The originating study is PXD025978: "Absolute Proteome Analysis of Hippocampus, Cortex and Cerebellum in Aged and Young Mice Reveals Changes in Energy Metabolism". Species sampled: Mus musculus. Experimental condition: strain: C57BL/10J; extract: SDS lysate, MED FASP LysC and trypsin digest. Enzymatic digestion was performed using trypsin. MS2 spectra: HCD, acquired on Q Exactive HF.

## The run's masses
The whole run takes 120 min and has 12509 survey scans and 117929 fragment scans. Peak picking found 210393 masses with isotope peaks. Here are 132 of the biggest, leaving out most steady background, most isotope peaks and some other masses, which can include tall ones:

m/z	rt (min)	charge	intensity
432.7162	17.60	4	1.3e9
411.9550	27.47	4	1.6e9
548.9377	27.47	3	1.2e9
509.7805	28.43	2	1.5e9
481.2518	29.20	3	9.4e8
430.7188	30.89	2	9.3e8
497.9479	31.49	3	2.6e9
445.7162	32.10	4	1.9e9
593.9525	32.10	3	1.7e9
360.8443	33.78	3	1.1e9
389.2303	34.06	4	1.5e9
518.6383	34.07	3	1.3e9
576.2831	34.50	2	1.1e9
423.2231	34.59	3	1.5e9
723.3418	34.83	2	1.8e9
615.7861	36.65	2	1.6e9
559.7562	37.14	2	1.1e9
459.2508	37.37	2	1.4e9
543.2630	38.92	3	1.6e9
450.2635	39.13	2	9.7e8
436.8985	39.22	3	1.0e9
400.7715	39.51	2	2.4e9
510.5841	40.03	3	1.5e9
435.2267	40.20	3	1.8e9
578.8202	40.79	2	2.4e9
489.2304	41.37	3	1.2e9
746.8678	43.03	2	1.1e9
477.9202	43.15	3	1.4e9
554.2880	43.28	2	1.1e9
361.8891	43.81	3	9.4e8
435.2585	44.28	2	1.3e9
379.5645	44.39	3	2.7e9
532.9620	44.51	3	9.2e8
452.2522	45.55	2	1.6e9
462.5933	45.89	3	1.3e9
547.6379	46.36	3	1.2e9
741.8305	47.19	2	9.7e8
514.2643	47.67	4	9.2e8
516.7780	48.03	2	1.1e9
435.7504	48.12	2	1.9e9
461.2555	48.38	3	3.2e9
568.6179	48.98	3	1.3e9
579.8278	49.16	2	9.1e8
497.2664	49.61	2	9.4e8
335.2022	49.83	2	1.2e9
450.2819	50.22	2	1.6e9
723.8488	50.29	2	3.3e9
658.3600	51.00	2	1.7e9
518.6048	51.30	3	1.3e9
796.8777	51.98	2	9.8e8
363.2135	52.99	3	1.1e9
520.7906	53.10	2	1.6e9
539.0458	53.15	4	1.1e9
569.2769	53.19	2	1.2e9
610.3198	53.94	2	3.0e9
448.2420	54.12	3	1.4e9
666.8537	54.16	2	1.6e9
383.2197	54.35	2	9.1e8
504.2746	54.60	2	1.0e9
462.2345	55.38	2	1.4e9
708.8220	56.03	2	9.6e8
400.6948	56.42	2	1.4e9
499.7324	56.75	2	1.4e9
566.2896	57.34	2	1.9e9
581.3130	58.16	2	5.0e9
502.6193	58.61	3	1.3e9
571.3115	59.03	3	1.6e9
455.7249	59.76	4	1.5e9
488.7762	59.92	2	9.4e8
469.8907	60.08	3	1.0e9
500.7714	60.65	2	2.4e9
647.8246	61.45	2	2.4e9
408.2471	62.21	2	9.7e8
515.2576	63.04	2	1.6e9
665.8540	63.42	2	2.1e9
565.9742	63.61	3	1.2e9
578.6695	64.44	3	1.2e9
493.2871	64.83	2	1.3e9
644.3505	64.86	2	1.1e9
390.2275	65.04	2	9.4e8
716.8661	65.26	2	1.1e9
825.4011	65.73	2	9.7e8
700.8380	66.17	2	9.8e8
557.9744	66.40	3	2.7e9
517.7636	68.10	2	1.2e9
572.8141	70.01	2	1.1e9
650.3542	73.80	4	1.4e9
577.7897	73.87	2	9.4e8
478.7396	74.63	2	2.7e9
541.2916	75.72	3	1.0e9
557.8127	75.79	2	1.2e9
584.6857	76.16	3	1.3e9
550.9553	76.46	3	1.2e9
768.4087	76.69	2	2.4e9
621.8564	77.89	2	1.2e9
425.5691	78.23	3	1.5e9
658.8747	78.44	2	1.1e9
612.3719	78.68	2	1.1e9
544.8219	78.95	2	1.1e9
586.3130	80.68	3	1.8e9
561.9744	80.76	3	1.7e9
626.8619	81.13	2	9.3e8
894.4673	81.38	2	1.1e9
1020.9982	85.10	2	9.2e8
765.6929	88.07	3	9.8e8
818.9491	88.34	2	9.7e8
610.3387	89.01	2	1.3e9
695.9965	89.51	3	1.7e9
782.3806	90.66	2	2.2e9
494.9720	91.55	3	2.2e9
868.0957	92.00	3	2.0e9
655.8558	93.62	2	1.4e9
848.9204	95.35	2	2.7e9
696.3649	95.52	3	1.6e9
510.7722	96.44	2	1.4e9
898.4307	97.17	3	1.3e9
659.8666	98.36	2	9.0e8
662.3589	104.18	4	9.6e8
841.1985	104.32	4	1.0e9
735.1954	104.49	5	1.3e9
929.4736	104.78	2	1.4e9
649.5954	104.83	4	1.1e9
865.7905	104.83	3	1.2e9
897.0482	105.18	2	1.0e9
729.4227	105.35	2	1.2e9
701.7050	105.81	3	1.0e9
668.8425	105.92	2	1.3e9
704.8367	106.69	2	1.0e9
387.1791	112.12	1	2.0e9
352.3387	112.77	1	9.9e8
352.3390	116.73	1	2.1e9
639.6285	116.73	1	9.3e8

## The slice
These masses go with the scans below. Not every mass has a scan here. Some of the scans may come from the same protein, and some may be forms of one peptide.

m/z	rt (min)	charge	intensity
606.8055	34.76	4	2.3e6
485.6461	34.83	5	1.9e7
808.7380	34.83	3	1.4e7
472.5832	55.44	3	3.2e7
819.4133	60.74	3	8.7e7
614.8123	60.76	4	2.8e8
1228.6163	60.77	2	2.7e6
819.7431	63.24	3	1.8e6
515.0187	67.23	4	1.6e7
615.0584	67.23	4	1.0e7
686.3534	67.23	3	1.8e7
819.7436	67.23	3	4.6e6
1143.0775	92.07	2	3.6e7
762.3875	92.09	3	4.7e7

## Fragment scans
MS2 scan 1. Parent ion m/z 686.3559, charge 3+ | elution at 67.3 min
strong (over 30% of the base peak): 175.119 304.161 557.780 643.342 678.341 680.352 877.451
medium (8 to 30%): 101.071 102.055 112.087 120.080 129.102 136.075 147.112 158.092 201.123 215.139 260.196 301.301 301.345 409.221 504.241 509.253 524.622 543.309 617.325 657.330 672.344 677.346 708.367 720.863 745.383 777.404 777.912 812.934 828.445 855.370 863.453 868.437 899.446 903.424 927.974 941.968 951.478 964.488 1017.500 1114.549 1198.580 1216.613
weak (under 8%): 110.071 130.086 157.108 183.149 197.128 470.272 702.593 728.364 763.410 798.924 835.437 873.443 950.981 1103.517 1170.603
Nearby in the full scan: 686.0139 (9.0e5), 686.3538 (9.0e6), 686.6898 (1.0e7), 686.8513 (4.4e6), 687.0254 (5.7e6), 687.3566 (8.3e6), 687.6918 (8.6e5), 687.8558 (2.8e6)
Explained peaks: 175.119: y1 +R | 304.161: y2 +E | 504.241: y4 +AE | 617.325: y5 +L | 745.383: y6 +Q | 873.443: y7 +Q | 708.367: y11²⁺ | 643.342: y15³⁺ | 720.863: b11²⁺ | 812.934: b13²⁺ +LA | 877.451: b14²⁺ +E | 941.968: b15²⁺ +E | 157.108: y1-H2O | 158.092: y1-NH3 | 777.912: y12-NH3²⁺ | 899.446: y14-NH3²⁺ | 102.055: a1 | 215.139: a2 | 680.352: prec-H2O³⁺ | 201.123: int(SL) | 101.071: imm Q | 112.087: imm R-NH3
Peptide candidates:
1. ELNERWRSLQQLAEER (0.99)
From: Spectrin alpha chain, non-erythrocytic 1 (Sptan1, P16546)

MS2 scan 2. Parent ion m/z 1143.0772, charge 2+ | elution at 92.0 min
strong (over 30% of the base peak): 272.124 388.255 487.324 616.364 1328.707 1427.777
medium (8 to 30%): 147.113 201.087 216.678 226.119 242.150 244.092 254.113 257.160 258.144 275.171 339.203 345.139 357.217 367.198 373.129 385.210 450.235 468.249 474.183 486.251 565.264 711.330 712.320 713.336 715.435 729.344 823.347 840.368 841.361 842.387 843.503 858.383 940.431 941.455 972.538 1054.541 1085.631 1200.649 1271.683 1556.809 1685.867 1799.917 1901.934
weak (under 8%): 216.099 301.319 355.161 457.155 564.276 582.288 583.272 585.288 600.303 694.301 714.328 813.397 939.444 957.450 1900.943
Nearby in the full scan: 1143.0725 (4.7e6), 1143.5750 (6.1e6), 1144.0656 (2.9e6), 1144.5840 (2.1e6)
Explained peaks: 147.113: y1 +K | 275.171: y2 +Q | 388.255: y3 +L | 487.324: y4 +V | 616.364: y5 +E | 715.435: y6 +V | 843.503: y7 +Q | 972.538: y8 +E | 1085.631: y9 +L | 1200.649: y10 +D | 1271.683: y11 +A | 1328.707: y12 +G | 1427.777: y13 +V | 1556.809: y14 +E | 1685.867: y15 +E | 1799.917: y16 +N | 1900.943: y17 +T | 201.087: b2 +EA | 272.124: b3 +A | 385.210: b4 +L | 486.251: b5 +T | 600.303: b6 +N | 729.344: b7 +E | 858.383: b8 +E | 957.450: b9 +V | 257.160: y2-H2O | 258.144: y2-NH3 | 254.113: b3-H2O | 367.198: b4-H2O | 468.249: b5-H2O | 582.288: b6-H2O | 583.272: b6-NH3 | 711.330: b7-H2O | 712.320: b7-NH3 | 840.368: b8-H2O | 841.361: b8-NH3 | 939.444: b9-H2O | 940.431: b9-NH3 | 216.099: int(TN) | 242.150: int(LQ) | 244.092: int(NE) | 345.139: int(TNE) | 474.183: int(TNEE) | 1901.934: y17 iso1
Peptide candidates:
1. EAALTNEEVGADLEQVEVLQK (0.99)
From: Spectrin alpha chain, non-erythrocytic 1 (Sptan1, P16546)

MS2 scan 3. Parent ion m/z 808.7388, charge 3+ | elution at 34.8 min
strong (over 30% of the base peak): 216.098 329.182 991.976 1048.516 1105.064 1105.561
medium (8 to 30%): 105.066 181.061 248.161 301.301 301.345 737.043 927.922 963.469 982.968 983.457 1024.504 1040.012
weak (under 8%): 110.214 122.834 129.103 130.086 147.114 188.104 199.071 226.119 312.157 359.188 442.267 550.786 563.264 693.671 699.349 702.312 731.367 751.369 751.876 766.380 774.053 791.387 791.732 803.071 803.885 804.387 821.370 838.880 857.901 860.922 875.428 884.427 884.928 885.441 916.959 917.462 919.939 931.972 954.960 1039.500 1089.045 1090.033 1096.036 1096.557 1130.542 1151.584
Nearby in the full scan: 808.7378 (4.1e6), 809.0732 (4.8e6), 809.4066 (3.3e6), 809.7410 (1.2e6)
Explained peaks: 147.114: y1 +K | 248.161: y2 +T | 563.264: y5 +ADE | 751.369: y12²⁺ | 884.427: y14²⁺ +HE | 919.939: y15²⁺ +A | 963.469: y16²⁺ +S | 991.976: y17²⁺ +G | 1048.516: y18²⁺ +L | 699.349: y18³⁺ | 1105.064: y19²⁺ +L | 737.043: y19³⁺ | 216.098: b2 +SQ | 329.182: b3 +L | 442.267: b4 +L | 1024.504: b18²⁺ | 1089.045: b19²⁺ +E | 129.103: y1-H2O | 130.086: y1-NH3 | 359.188: y3-H2O | 875.428: y14-H2O²⁺ | 954.960: y16-NH3²⁺ | 982.968: y17-H2O²⁺ | 983.457: y17-NH3²⁺ | 1039.500: y18-H2O²⁺ | 1040.012: y18-NH3²⁺ | 1096.036: y19-H2O²⁺ | 1096.557: y19-NH3²⁺ | 199.071: b2-NH3 | 312.157: b3-NH3 | 1130.542: b20-H2O²⁺ | 188.104: a2 | 803.071: prec-NH3³⁺ | 751.876: y12²⁺ iso1 | 884.928: y14²⁺ iso1 | 1105.561: y19²⁺ iso1
Peptide candidates:
1. SQLLGSAHEVQRFHRDADETK (0.99)
From: Spectrin alpha chain, non-erythrocytic 1 (Sptan1, P16546)

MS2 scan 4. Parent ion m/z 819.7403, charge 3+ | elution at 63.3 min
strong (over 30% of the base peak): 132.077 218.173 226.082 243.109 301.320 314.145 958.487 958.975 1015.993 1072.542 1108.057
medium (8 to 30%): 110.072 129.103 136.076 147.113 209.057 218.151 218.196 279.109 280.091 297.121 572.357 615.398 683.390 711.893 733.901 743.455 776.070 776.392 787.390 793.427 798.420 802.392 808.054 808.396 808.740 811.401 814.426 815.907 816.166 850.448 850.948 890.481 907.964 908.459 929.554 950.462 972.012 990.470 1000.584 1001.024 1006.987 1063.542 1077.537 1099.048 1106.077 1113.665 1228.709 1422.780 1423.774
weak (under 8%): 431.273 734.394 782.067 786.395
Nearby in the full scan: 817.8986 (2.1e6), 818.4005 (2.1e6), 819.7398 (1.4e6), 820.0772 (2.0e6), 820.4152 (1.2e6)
Explained peaks: 147.113: y1 +K | 431.273: y3 +QR | 615.398: y5 +AL | 743.455: y6 +Q | 929.554: y8 +SV | 1000.584: y9 +A | 1113.665: y10 +L | 1228.709: y11 +D | 683.390: y12²⁺ +H | 1422.780: y13 +G | 711.893: y13²⁺ | 793.427: y14²⁺ +Y | 850.448: y15²⁺ +N | 907.964: y16²⁺ +D | 958.487: y17²⁺ +T | 1015.993: y18²⁺ +N[Deamidated] | 1072.542: y19²⁺ +L | 1108.057: y20²⁺ +A | 243.109: b2 +NQ | 314.145: b3 +A | 129.103: y1-H2O | 1006.987: y18-H2O²⁺ | 1063.542: y19-H2O²⁺ | 1099.048: y20-H2O²⁺ | 226.082: b2-NH3 | 297.121: b3-NH3 | 110.072: imm H | 136.076: imm Y | 850.948: y15²⁺ iso1 | 908.459: y16²⁺ iso1 | 1423.774: y13 iso1
Peptide candidates:
1. NQALN[Deamidated]TDNYGHDLASVQALQRK (0.90)
2. NQALNTDN[Deamidated]YGHDLASVQALQRK (0.05)
The fragments leave the site open.
From: Spectrin alpha chain, non-erythrocytic 1 (Sptan1, P16546)

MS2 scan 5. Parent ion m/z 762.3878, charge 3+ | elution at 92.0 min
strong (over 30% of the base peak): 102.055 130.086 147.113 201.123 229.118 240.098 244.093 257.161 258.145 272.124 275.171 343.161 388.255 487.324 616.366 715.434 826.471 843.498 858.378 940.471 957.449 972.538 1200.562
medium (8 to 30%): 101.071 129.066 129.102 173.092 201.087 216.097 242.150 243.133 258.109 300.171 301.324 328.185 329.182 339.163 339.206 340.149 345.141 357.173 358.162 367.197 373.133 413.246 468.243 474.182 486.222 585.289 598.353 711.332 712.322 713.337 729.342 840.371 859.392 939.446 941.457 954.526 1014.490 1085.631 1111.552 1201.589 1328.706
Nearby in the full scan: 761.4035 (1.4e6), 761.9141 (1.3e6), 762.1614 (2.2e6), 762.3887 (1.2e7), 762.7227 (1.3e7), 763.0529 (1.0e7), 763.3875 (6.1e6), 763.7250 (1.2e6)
Same neutral mass as scan 2, at another charge and at about the same time. Recurring here: scan 2's y3, y4, y5, y6, y7, y8, y9 and y12.
Explained peaks: 147.113: y1 +K | 275.171: y2 +Q | 388.255: y3 +L | 487.324: y4 +V | 616.366: y5 +E | 715.434: y6 +V | 843.498: y7 +Q | 972.538: y8 +E | 1085.631: y9 +L | 1328.706: y12 +GAD | 201.087: b2 +EA | 272.124: b3 +A | 729.342: b7 | 858.378: b8 +E | 957.449: b9 +V | 129.102: y1-H2O | 130.086: y1-NH3 | 257.161: y2-H2O | 258.145: y2-NH3 | 598.353: y5-H2O | 300.171: y5-NH3²⁺ | 826.471: y7-NH3 | 413.246: y7-H2O²⁺ | 954.526: y8-H2O | 367.197: b4-H2O | 468.243: b5-H2O | 711.332: b7-H2O | 712.322: b7-NH3 | 840.371: b8-H2O | 939.446: b9-H2O | 102.055: a1 | 173.092: a2 | 129.066: int(GA) | 201.123: int(EV-CO) | 216.097: int(TN) | 229.118: int(EV) | 240.098: int(EQ-H2O) | 242.150: int(LQ) | 243.133: int(LE) | 244.093: int(NE) | 258.109: int(EQ) | 328.185: int(VEV) | 329.182: int(LTN) | 340.149: int(EEV-H2O) | 343.161: int(VGAD) | 345.141: int(TNE) | 358.162: int(EEV) | 373.133: int(NEE) | 474.182: int(TNEE) | 486.222: int(DLEQ) | 101.071: imm Q
Peptide candidates:
1. EAALTNEEVGADLEQVEVLQK (0.99)
From: Spectrin alpha chain, non-erythrocytic 1 (Sptan1, P16546)

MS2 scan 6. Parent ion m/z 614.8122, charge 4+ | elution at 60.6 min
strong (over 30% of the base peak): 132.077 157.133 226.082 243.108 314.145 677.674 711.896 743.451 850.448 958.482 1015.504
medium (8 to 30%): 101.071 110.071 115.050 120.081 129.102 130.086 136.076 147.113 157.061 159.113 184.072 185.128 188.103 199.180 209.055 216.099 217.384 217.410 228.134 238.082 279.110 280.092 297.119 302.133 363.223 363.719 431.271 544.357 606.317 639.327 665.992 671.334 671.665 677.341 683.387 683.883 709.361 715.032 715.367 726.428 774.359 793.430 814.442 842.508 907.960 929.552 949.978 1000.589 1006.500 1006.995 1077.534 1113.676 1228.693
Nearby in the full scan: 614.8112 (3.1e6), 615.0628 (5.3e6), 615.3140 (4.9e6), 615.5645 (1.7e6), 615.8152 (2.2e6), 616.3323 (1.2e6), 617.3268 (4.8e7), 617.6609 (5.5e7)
Relative to scan 4, this peptide measures about 0.98 Da lighter. Shared peaks include that scan's y10, y11, y12²⁺, y13²⁺, y14²⁺, y15²⁺, y16²⁺ and y17²⁺. Moved by the same mass, divided by the ion's charge: that scan's y18²⁺ to 1015.504.
Explained peaks: 147.113: y1 +K | 431.271: y3 +QR | 544.357: y4 +L | 743.451: y6 +QA | 929.552: y8 +SV | 1000.589: y9 +A | 1113.676: y10 +L | 1228.693: y11 +D | 683.387: y12²⁺ +H | 711.896: y13²⁺ +G | 793.430: y14²⁺ +Y | 850.448: y15²⁺ +N | 907.960: y16²⁺ +D | 958.482: y17²⁺ +T | 639.327: y17³⁺ | 1015.504: y18²⁺ +N | 677.341: y18³⁺ | 715.032: y19³⁺ +L | 243.108: b2 +NQ | 314.145: b3 +A | 129.102: y1-H2O | 130.086: y1-NH3 | 726.428: y6-NH3 | 363.719: y6-NH3²⁺ | 949.978: y17-NH3²⁺ | 1006.500: y18-H2O²⁺ | 1006.995: y18-NH3²⁺ | 226.082: b2-NH3 | 297.119: b3-NH3 | 157.133: int(AL-CO) | 185.128: int(AL) | 188.103: int(NT-CO) | 216.099: int(NT) | 228.134: int(LN) | 101.071: imm Q | 110.071: imm H | 136.076: imm Y | 677.674: y18³⁺ iso1 | 683.883: y12²⁺ iso1 | 715.367: y19³⁺ iso1
Peptide candidates:
1. NQALNTDNYGHDLASVQALQRK (0.99)
From: Spectrin alpha chain, non-erythrocytic 1 (Sptan1, P16546)

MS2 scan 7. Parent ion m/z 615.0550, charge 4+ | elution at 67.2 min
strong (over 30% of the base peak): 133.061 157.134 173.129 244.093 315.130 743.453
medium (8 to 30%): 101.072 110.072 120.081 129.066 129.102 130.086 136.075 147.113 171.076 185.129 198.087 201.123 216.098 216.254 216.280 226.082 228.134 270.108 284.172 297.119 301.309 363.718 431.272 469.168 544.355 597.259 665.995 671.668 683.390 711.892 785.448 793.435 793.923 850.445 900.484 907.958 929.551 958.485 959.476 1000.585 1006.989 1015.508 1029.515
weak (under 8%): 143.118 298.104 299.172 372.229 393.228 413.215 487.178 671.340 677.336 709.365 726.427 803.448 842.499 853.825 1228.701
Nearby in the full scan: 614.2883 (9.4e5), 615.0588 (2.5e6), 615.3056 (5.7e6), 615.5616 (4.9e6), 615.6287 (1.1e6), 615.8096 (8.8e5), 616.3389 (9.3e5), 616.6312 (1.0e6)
The same neutral mass as scan 4, at another charge, but 4 min later. A modification may sit on another residue here, which would move the fragments between the two sites. Recurring here: scan 4's y9, y11, y12²⁺, y13²⁺, y14²⁺, y15²⁺, y16²⁺ and y17²⁺.
Explained peaks: 147.113: y1 +K | 431.272: y3 +QR | 544.355: y4 +L | 743.453: y6 +QA | 372.229: y6²⁺ | 929.551: y8 +SV | 1000.585: y9 +A | 1228.701: y11 +DL | 683.390: y12²⁺ +H | 711.892: y13²⁺ +G | 793.435: y14²⁺ +Y | 850.445: y15²⁺ +N | 907.958: y16²⁺ +D | 958.485: y17²⁺ +T | 1015.508: y18²⁺ +N | 677.336: y18³⁺ | 244.093: b2 +N[Deamidated]Q | 315.130: b3 +A | 129.102: y1-H2O | 130.086: y1-NH3 | 726.427: y6-NH3 | 363.718: y6-NH3²⁺ | 1006.989: y18-NH3²⁺ | 226.082: b2-H2O | 297.119: b3-H2O | 298.104: b3-NH3 | 216.098: a2 | 157.134: int(AL-CO) | 185.129: int(AL) | 228.134: int(LN) | 299.172: int(ALN) | 101.072: imm Q | 110.072: imm H | 136.075: imm Y
Peptide candidates:
1. N[Deamidated]QALNTDNYGHDLASVQALQRK (0.80)
2. NQ[Deamidated]ALNTDNYGHDLASVQALQRK (0.05)
The fragments leave the site open.
From: Spectrin alpha chain, non-erythrocytic 1 (Sptan1, P16546)

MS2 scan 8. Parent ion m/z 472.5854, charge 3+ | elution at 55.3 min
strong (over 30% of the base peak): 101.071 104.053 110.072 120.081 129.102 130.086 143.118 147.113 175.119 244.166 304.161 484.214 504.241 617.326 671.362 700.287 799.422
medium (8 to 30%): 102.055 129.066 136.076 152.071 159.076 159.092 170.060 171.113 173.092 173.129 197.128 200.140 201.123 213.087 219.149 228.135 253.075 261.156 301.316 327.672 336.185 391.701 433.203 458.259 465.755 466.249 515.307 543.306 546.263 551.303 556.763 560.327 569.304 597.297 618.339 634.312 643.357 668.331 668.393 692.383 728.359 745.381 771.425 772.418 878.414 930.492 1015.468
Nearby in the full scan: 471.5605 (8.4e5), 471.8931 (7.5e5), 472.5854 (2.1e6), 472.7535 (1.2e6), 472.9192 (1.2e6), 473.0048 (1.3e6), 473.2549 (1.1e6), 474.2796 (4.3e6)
Against scan 1, the neutral mass is about 641.31 Da lighter. Recurring here: that scan's y1, y2, y4, y5 and y6.
Explained peaks: 175.119: y1 +R | 304.161: y2 +E | 433.203: y3 +E | 504.241: y4 +A | 617.326: y5 +L | 745.381: y6 +Q | 543.306: b4 | 671.362: b5 +Q | 336.185: b5²⁺ | 799.422: b6 +Q | 728.359: y6-NH3 | 327.672: b5-NH3²⁺ | 391.701: b6-NH3²⁺ | 515.307: a4 | 771.425: a6 | 101.071: imm Q | 102.055: imm E | 159.092: imm W
Peptide candidates:
1. WRSLQQLAEER (0.99)
From: Spectrin alpha chain, non-erythrocytic 1 (Sptan1, P16546)

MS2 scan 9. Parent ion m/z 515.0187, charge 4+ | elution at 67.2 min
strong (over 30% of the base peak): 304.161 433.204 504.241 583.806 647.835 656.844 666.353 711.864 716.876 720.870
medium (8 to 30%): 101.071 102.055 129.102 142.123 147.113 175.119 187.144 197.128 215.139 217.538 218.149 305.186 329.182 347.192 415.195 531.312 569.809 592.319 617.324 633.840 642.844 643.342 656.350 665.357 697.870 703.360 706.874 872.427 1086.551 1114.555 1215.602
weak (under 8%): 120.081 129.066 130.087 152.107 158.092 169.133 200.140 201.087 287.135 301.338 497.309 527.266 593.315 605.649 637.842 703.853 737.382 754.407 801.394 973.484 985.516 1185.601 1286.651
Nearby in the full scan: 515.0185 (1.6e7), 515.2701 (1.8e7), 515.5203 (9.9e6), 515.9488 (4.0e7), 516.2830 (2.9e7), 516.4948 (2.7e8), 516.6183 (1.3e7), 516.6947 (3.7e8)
The same neutral mass as scan 1, in a different charge state and at about the same time. Recurring here: that scan's b11²⁺, y1, y2, y4, y5 and y15³⁺.
Explained peaks: 175.119: y1 +R | 304.161: y2 +E | 433.204: y3 +E | 504.241: y4 +A | 617.324: y5 +L | 605.649: y14³⁺ | 643.342: y15³⁺ +L | 656.844: b10²⁺ | 720.870: b11²⁺ +Q | 158.092: y1-NH3 | 287.135: y2-NH3 | 415.195: y3-H2O | 527.266: b8-H2O²⁺ | 583.806: b9-H2O²⁺ | 647.835: b10-H2O²⁺ | 711.864: b11-H2O²⁺ | 102.055: a1 | 215.139: a2 | 329.182: a3 | 201.087: int(AE) | 101.071: imm Q
Peptide candidates:
1. ELNERWRSLQQLAEER (0.99)
From: Spectrin alpha chain, non-erythrocytic 1 (Sptan1, P16546)

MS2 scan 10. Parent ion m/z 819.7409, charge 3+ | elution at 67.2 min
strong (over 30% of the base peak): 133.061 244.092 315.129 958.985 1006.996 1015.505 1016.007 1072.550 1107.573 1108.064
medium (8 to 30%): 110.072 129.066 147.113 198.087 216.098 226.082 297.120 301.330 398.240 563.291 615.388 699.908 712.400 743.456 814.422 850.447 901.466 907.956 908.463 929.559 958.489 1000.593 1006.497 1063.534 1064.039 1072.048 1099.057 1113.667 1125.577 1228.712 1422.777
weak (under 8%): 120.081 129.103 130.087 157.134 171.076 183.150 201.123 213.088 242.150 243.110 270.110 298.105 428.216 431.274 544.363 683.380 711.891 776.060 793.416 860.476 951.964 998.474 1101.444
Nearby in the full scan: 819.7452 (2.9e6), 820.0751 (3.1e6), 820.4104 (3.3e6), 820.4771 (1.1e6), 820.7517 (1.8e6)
The same precursor as scan 4, but 4 min later. A modification may sit on another residue here, which would move the fragments between the two sites. The peaks in common include that scan's y11, y12²⁺, y13, y13²⁺, y14²⁺, y15²⁺, y16²⁺ and y17²⁺.
Explained peaks: 147.113: y1 +K | 431.274: y3 +QR | 544.363: y4 +L | 615.388: y5 +A | 743.456: y6 +Q | 929.559: y8 +SV | 1000.593: y9 +A | 1113.667: y10 +L | 1228.712: y11 +D | 683.380: y12²⁺ +H | 1422.777: y13 +G | 711.891: y13²⁺ | 793.416: y14²⁺ +Y | 850.447: y15²⁺ +N | 907.956: y16²⁺ +D | 958.489: y17²⁺ +T | 1015.505: y18²⁺ +N | 1072.048: y19²⁺ +L | 1107.573: y20²⁺ +A | 244.092: b2 +N[Deamidated]Q | 315.129: b3 +A | 428.216: b4 +L | 129.103: y1-H2O | 130.087: y1-NH3 | 1006.497: y18-H2O²⁺ | 1006.996: y18-NH3²⁺ | 1063.534: y19-NH3²⁺ | 1099.057: y20-NH3²⁺ | 226.082: b2-H2O | 297.120: b3-H2O | 298.105: b3-NH3 | 216.098: a2 | 242.150: int(LQ) | 110.072: imm H | 908.463: y16²⁺ iso1 | 958.985: y17²⁺ iso1 | 1016.007: y18²⁺ iso1 | 1064.039: y19-NH3²⁺ iso1 | 1072.550: y19²⁺ iso1
Peptide candidates:
1. N[Deamidated]QALNTDNYGHDLASVQALQRK (0.85)
2. NQ[Deamidated]ALNTDNYGHDLASVQALQRK (0.05)
The fragments leave the site open.
From: Spectrin alpha chain, non-erythrocytic 1 (Sptan1, P16546)

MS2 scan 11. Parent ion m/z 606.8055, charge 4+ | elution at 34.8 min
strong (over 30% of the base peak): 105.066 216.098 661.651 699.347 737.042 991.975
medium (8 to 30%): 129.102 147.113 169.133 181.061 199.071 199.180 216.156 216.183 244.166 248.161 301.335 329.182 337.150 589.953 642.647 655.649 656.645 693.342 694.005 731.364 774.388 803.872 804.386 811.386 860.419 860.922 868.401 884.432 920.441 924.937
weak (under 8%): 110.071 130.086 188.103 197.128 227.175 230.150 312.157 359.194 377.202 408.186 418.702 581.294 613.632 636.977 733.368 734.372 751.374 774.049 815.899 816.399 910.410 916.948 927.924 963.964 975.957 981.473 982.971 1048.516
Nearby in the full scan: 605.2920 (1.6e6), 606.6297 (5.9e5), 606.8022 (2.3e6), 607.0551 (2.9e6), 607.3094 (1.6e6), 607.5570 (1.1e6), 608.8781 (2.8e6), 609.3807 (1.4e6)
The same neutral mass as scan 3, in a different charge state and at about the same time. The peaks in common include that scan's y1, y2, y12²⁺, y14²⁺, y17²⁺, y18²⁺, y18³⁺ and y19³⁺.
Explained peaks: 147.113: y1 +K | 248.161: y2 +T | 377.202: y3 +E | 751.374: y12²⁺ | 815.899: y13²⁺ +E | 884.432: y14²⁺ +H | 589.953: y14³⁺ | 613.632: y15³⁺ +A | 642.647: y16³⁺ +S | 991.975: y17²⁺ +G | 661.651: y17³⁺ | 1048.516: y18²⁺ +L | 699.347: y18³⁺ | 737.042: y19³⁺ +L | 216.098: b2 +SQ | 329.182: b3 +L | 129.102: y1-H2O | 130.086: y1-NH3 | 230.150: y2-H2O | 359.194: y3-H2O | 982.971: y17-H2O²⁺ | 199.071: b2-NH3 | 312.157: b3-NH3 | 188.103: a2 | 199.180: int(LL-CO) | 227.175: int(LL) | 110.071: imm H | 816.399: y13²⁺ iso1
Peptide candidates:
1. SQLLGSAHEVQRFHRDADETK (0.99)
From: Spectrin alpha chain, non-erythrocytic 1 (Sptan1, P16546)

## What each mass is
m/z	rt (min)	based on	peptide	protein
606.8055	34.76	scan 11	SQLLGSAHEVQRFHRDADETK	Sptan1
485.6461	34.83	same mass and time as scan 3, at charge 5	SQLLGSAHEVQRFHRDADETK	Sptan1
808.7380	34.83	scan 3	SQLLGSAHEVQRFHRDADETK	Sptan1
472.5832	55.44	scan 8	WRSLQQLAEER	Sptan1
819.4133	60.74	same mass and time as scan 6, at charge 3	NQALNTDNYGHDLASVQALQRK	Sptan1
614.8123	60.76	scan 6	NQALNTDNYGHDLASVQALQRK	Sptan1
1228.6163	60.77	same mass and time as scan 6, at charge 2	NQALNTDNYGHDLASVQALQRK	Sptan1
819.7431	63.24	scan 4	NQALN[Deamidated]TDNYGHDLASVQALQRK (site uncertain)	Sptan1
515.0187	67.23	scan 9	ELNERWRSLQQLAEER	Sptan1
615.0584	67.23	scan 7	N[Deamidated]QALNTDNYGHDLASVQALQRK (site uncertain)	Sptan1
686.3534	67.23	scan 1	ELNERWRSLQQLAEER	Sptan1
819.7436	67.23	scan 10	N[Deamidated]QALNTDNYGHDLASVQALQRK (site uncertain)	Sptan1
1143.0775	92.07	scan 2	EAALTNEEVGADLEQVEVLQK	Sptan1
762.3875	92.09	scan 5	EAALTNEEVGADLEQVEVLQK	Sptan1

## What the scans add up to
- Scans 1, 2, 3, 4, 5, 6, 7, 8, 9, 10 and 11: 5 peptides of Spectrin alpha chain, non-erythrocytic 1 (Sptan1, P16546). These scans cover residues 1111-1131, 1210-1246 and 1253-1274 of its 2472 residues.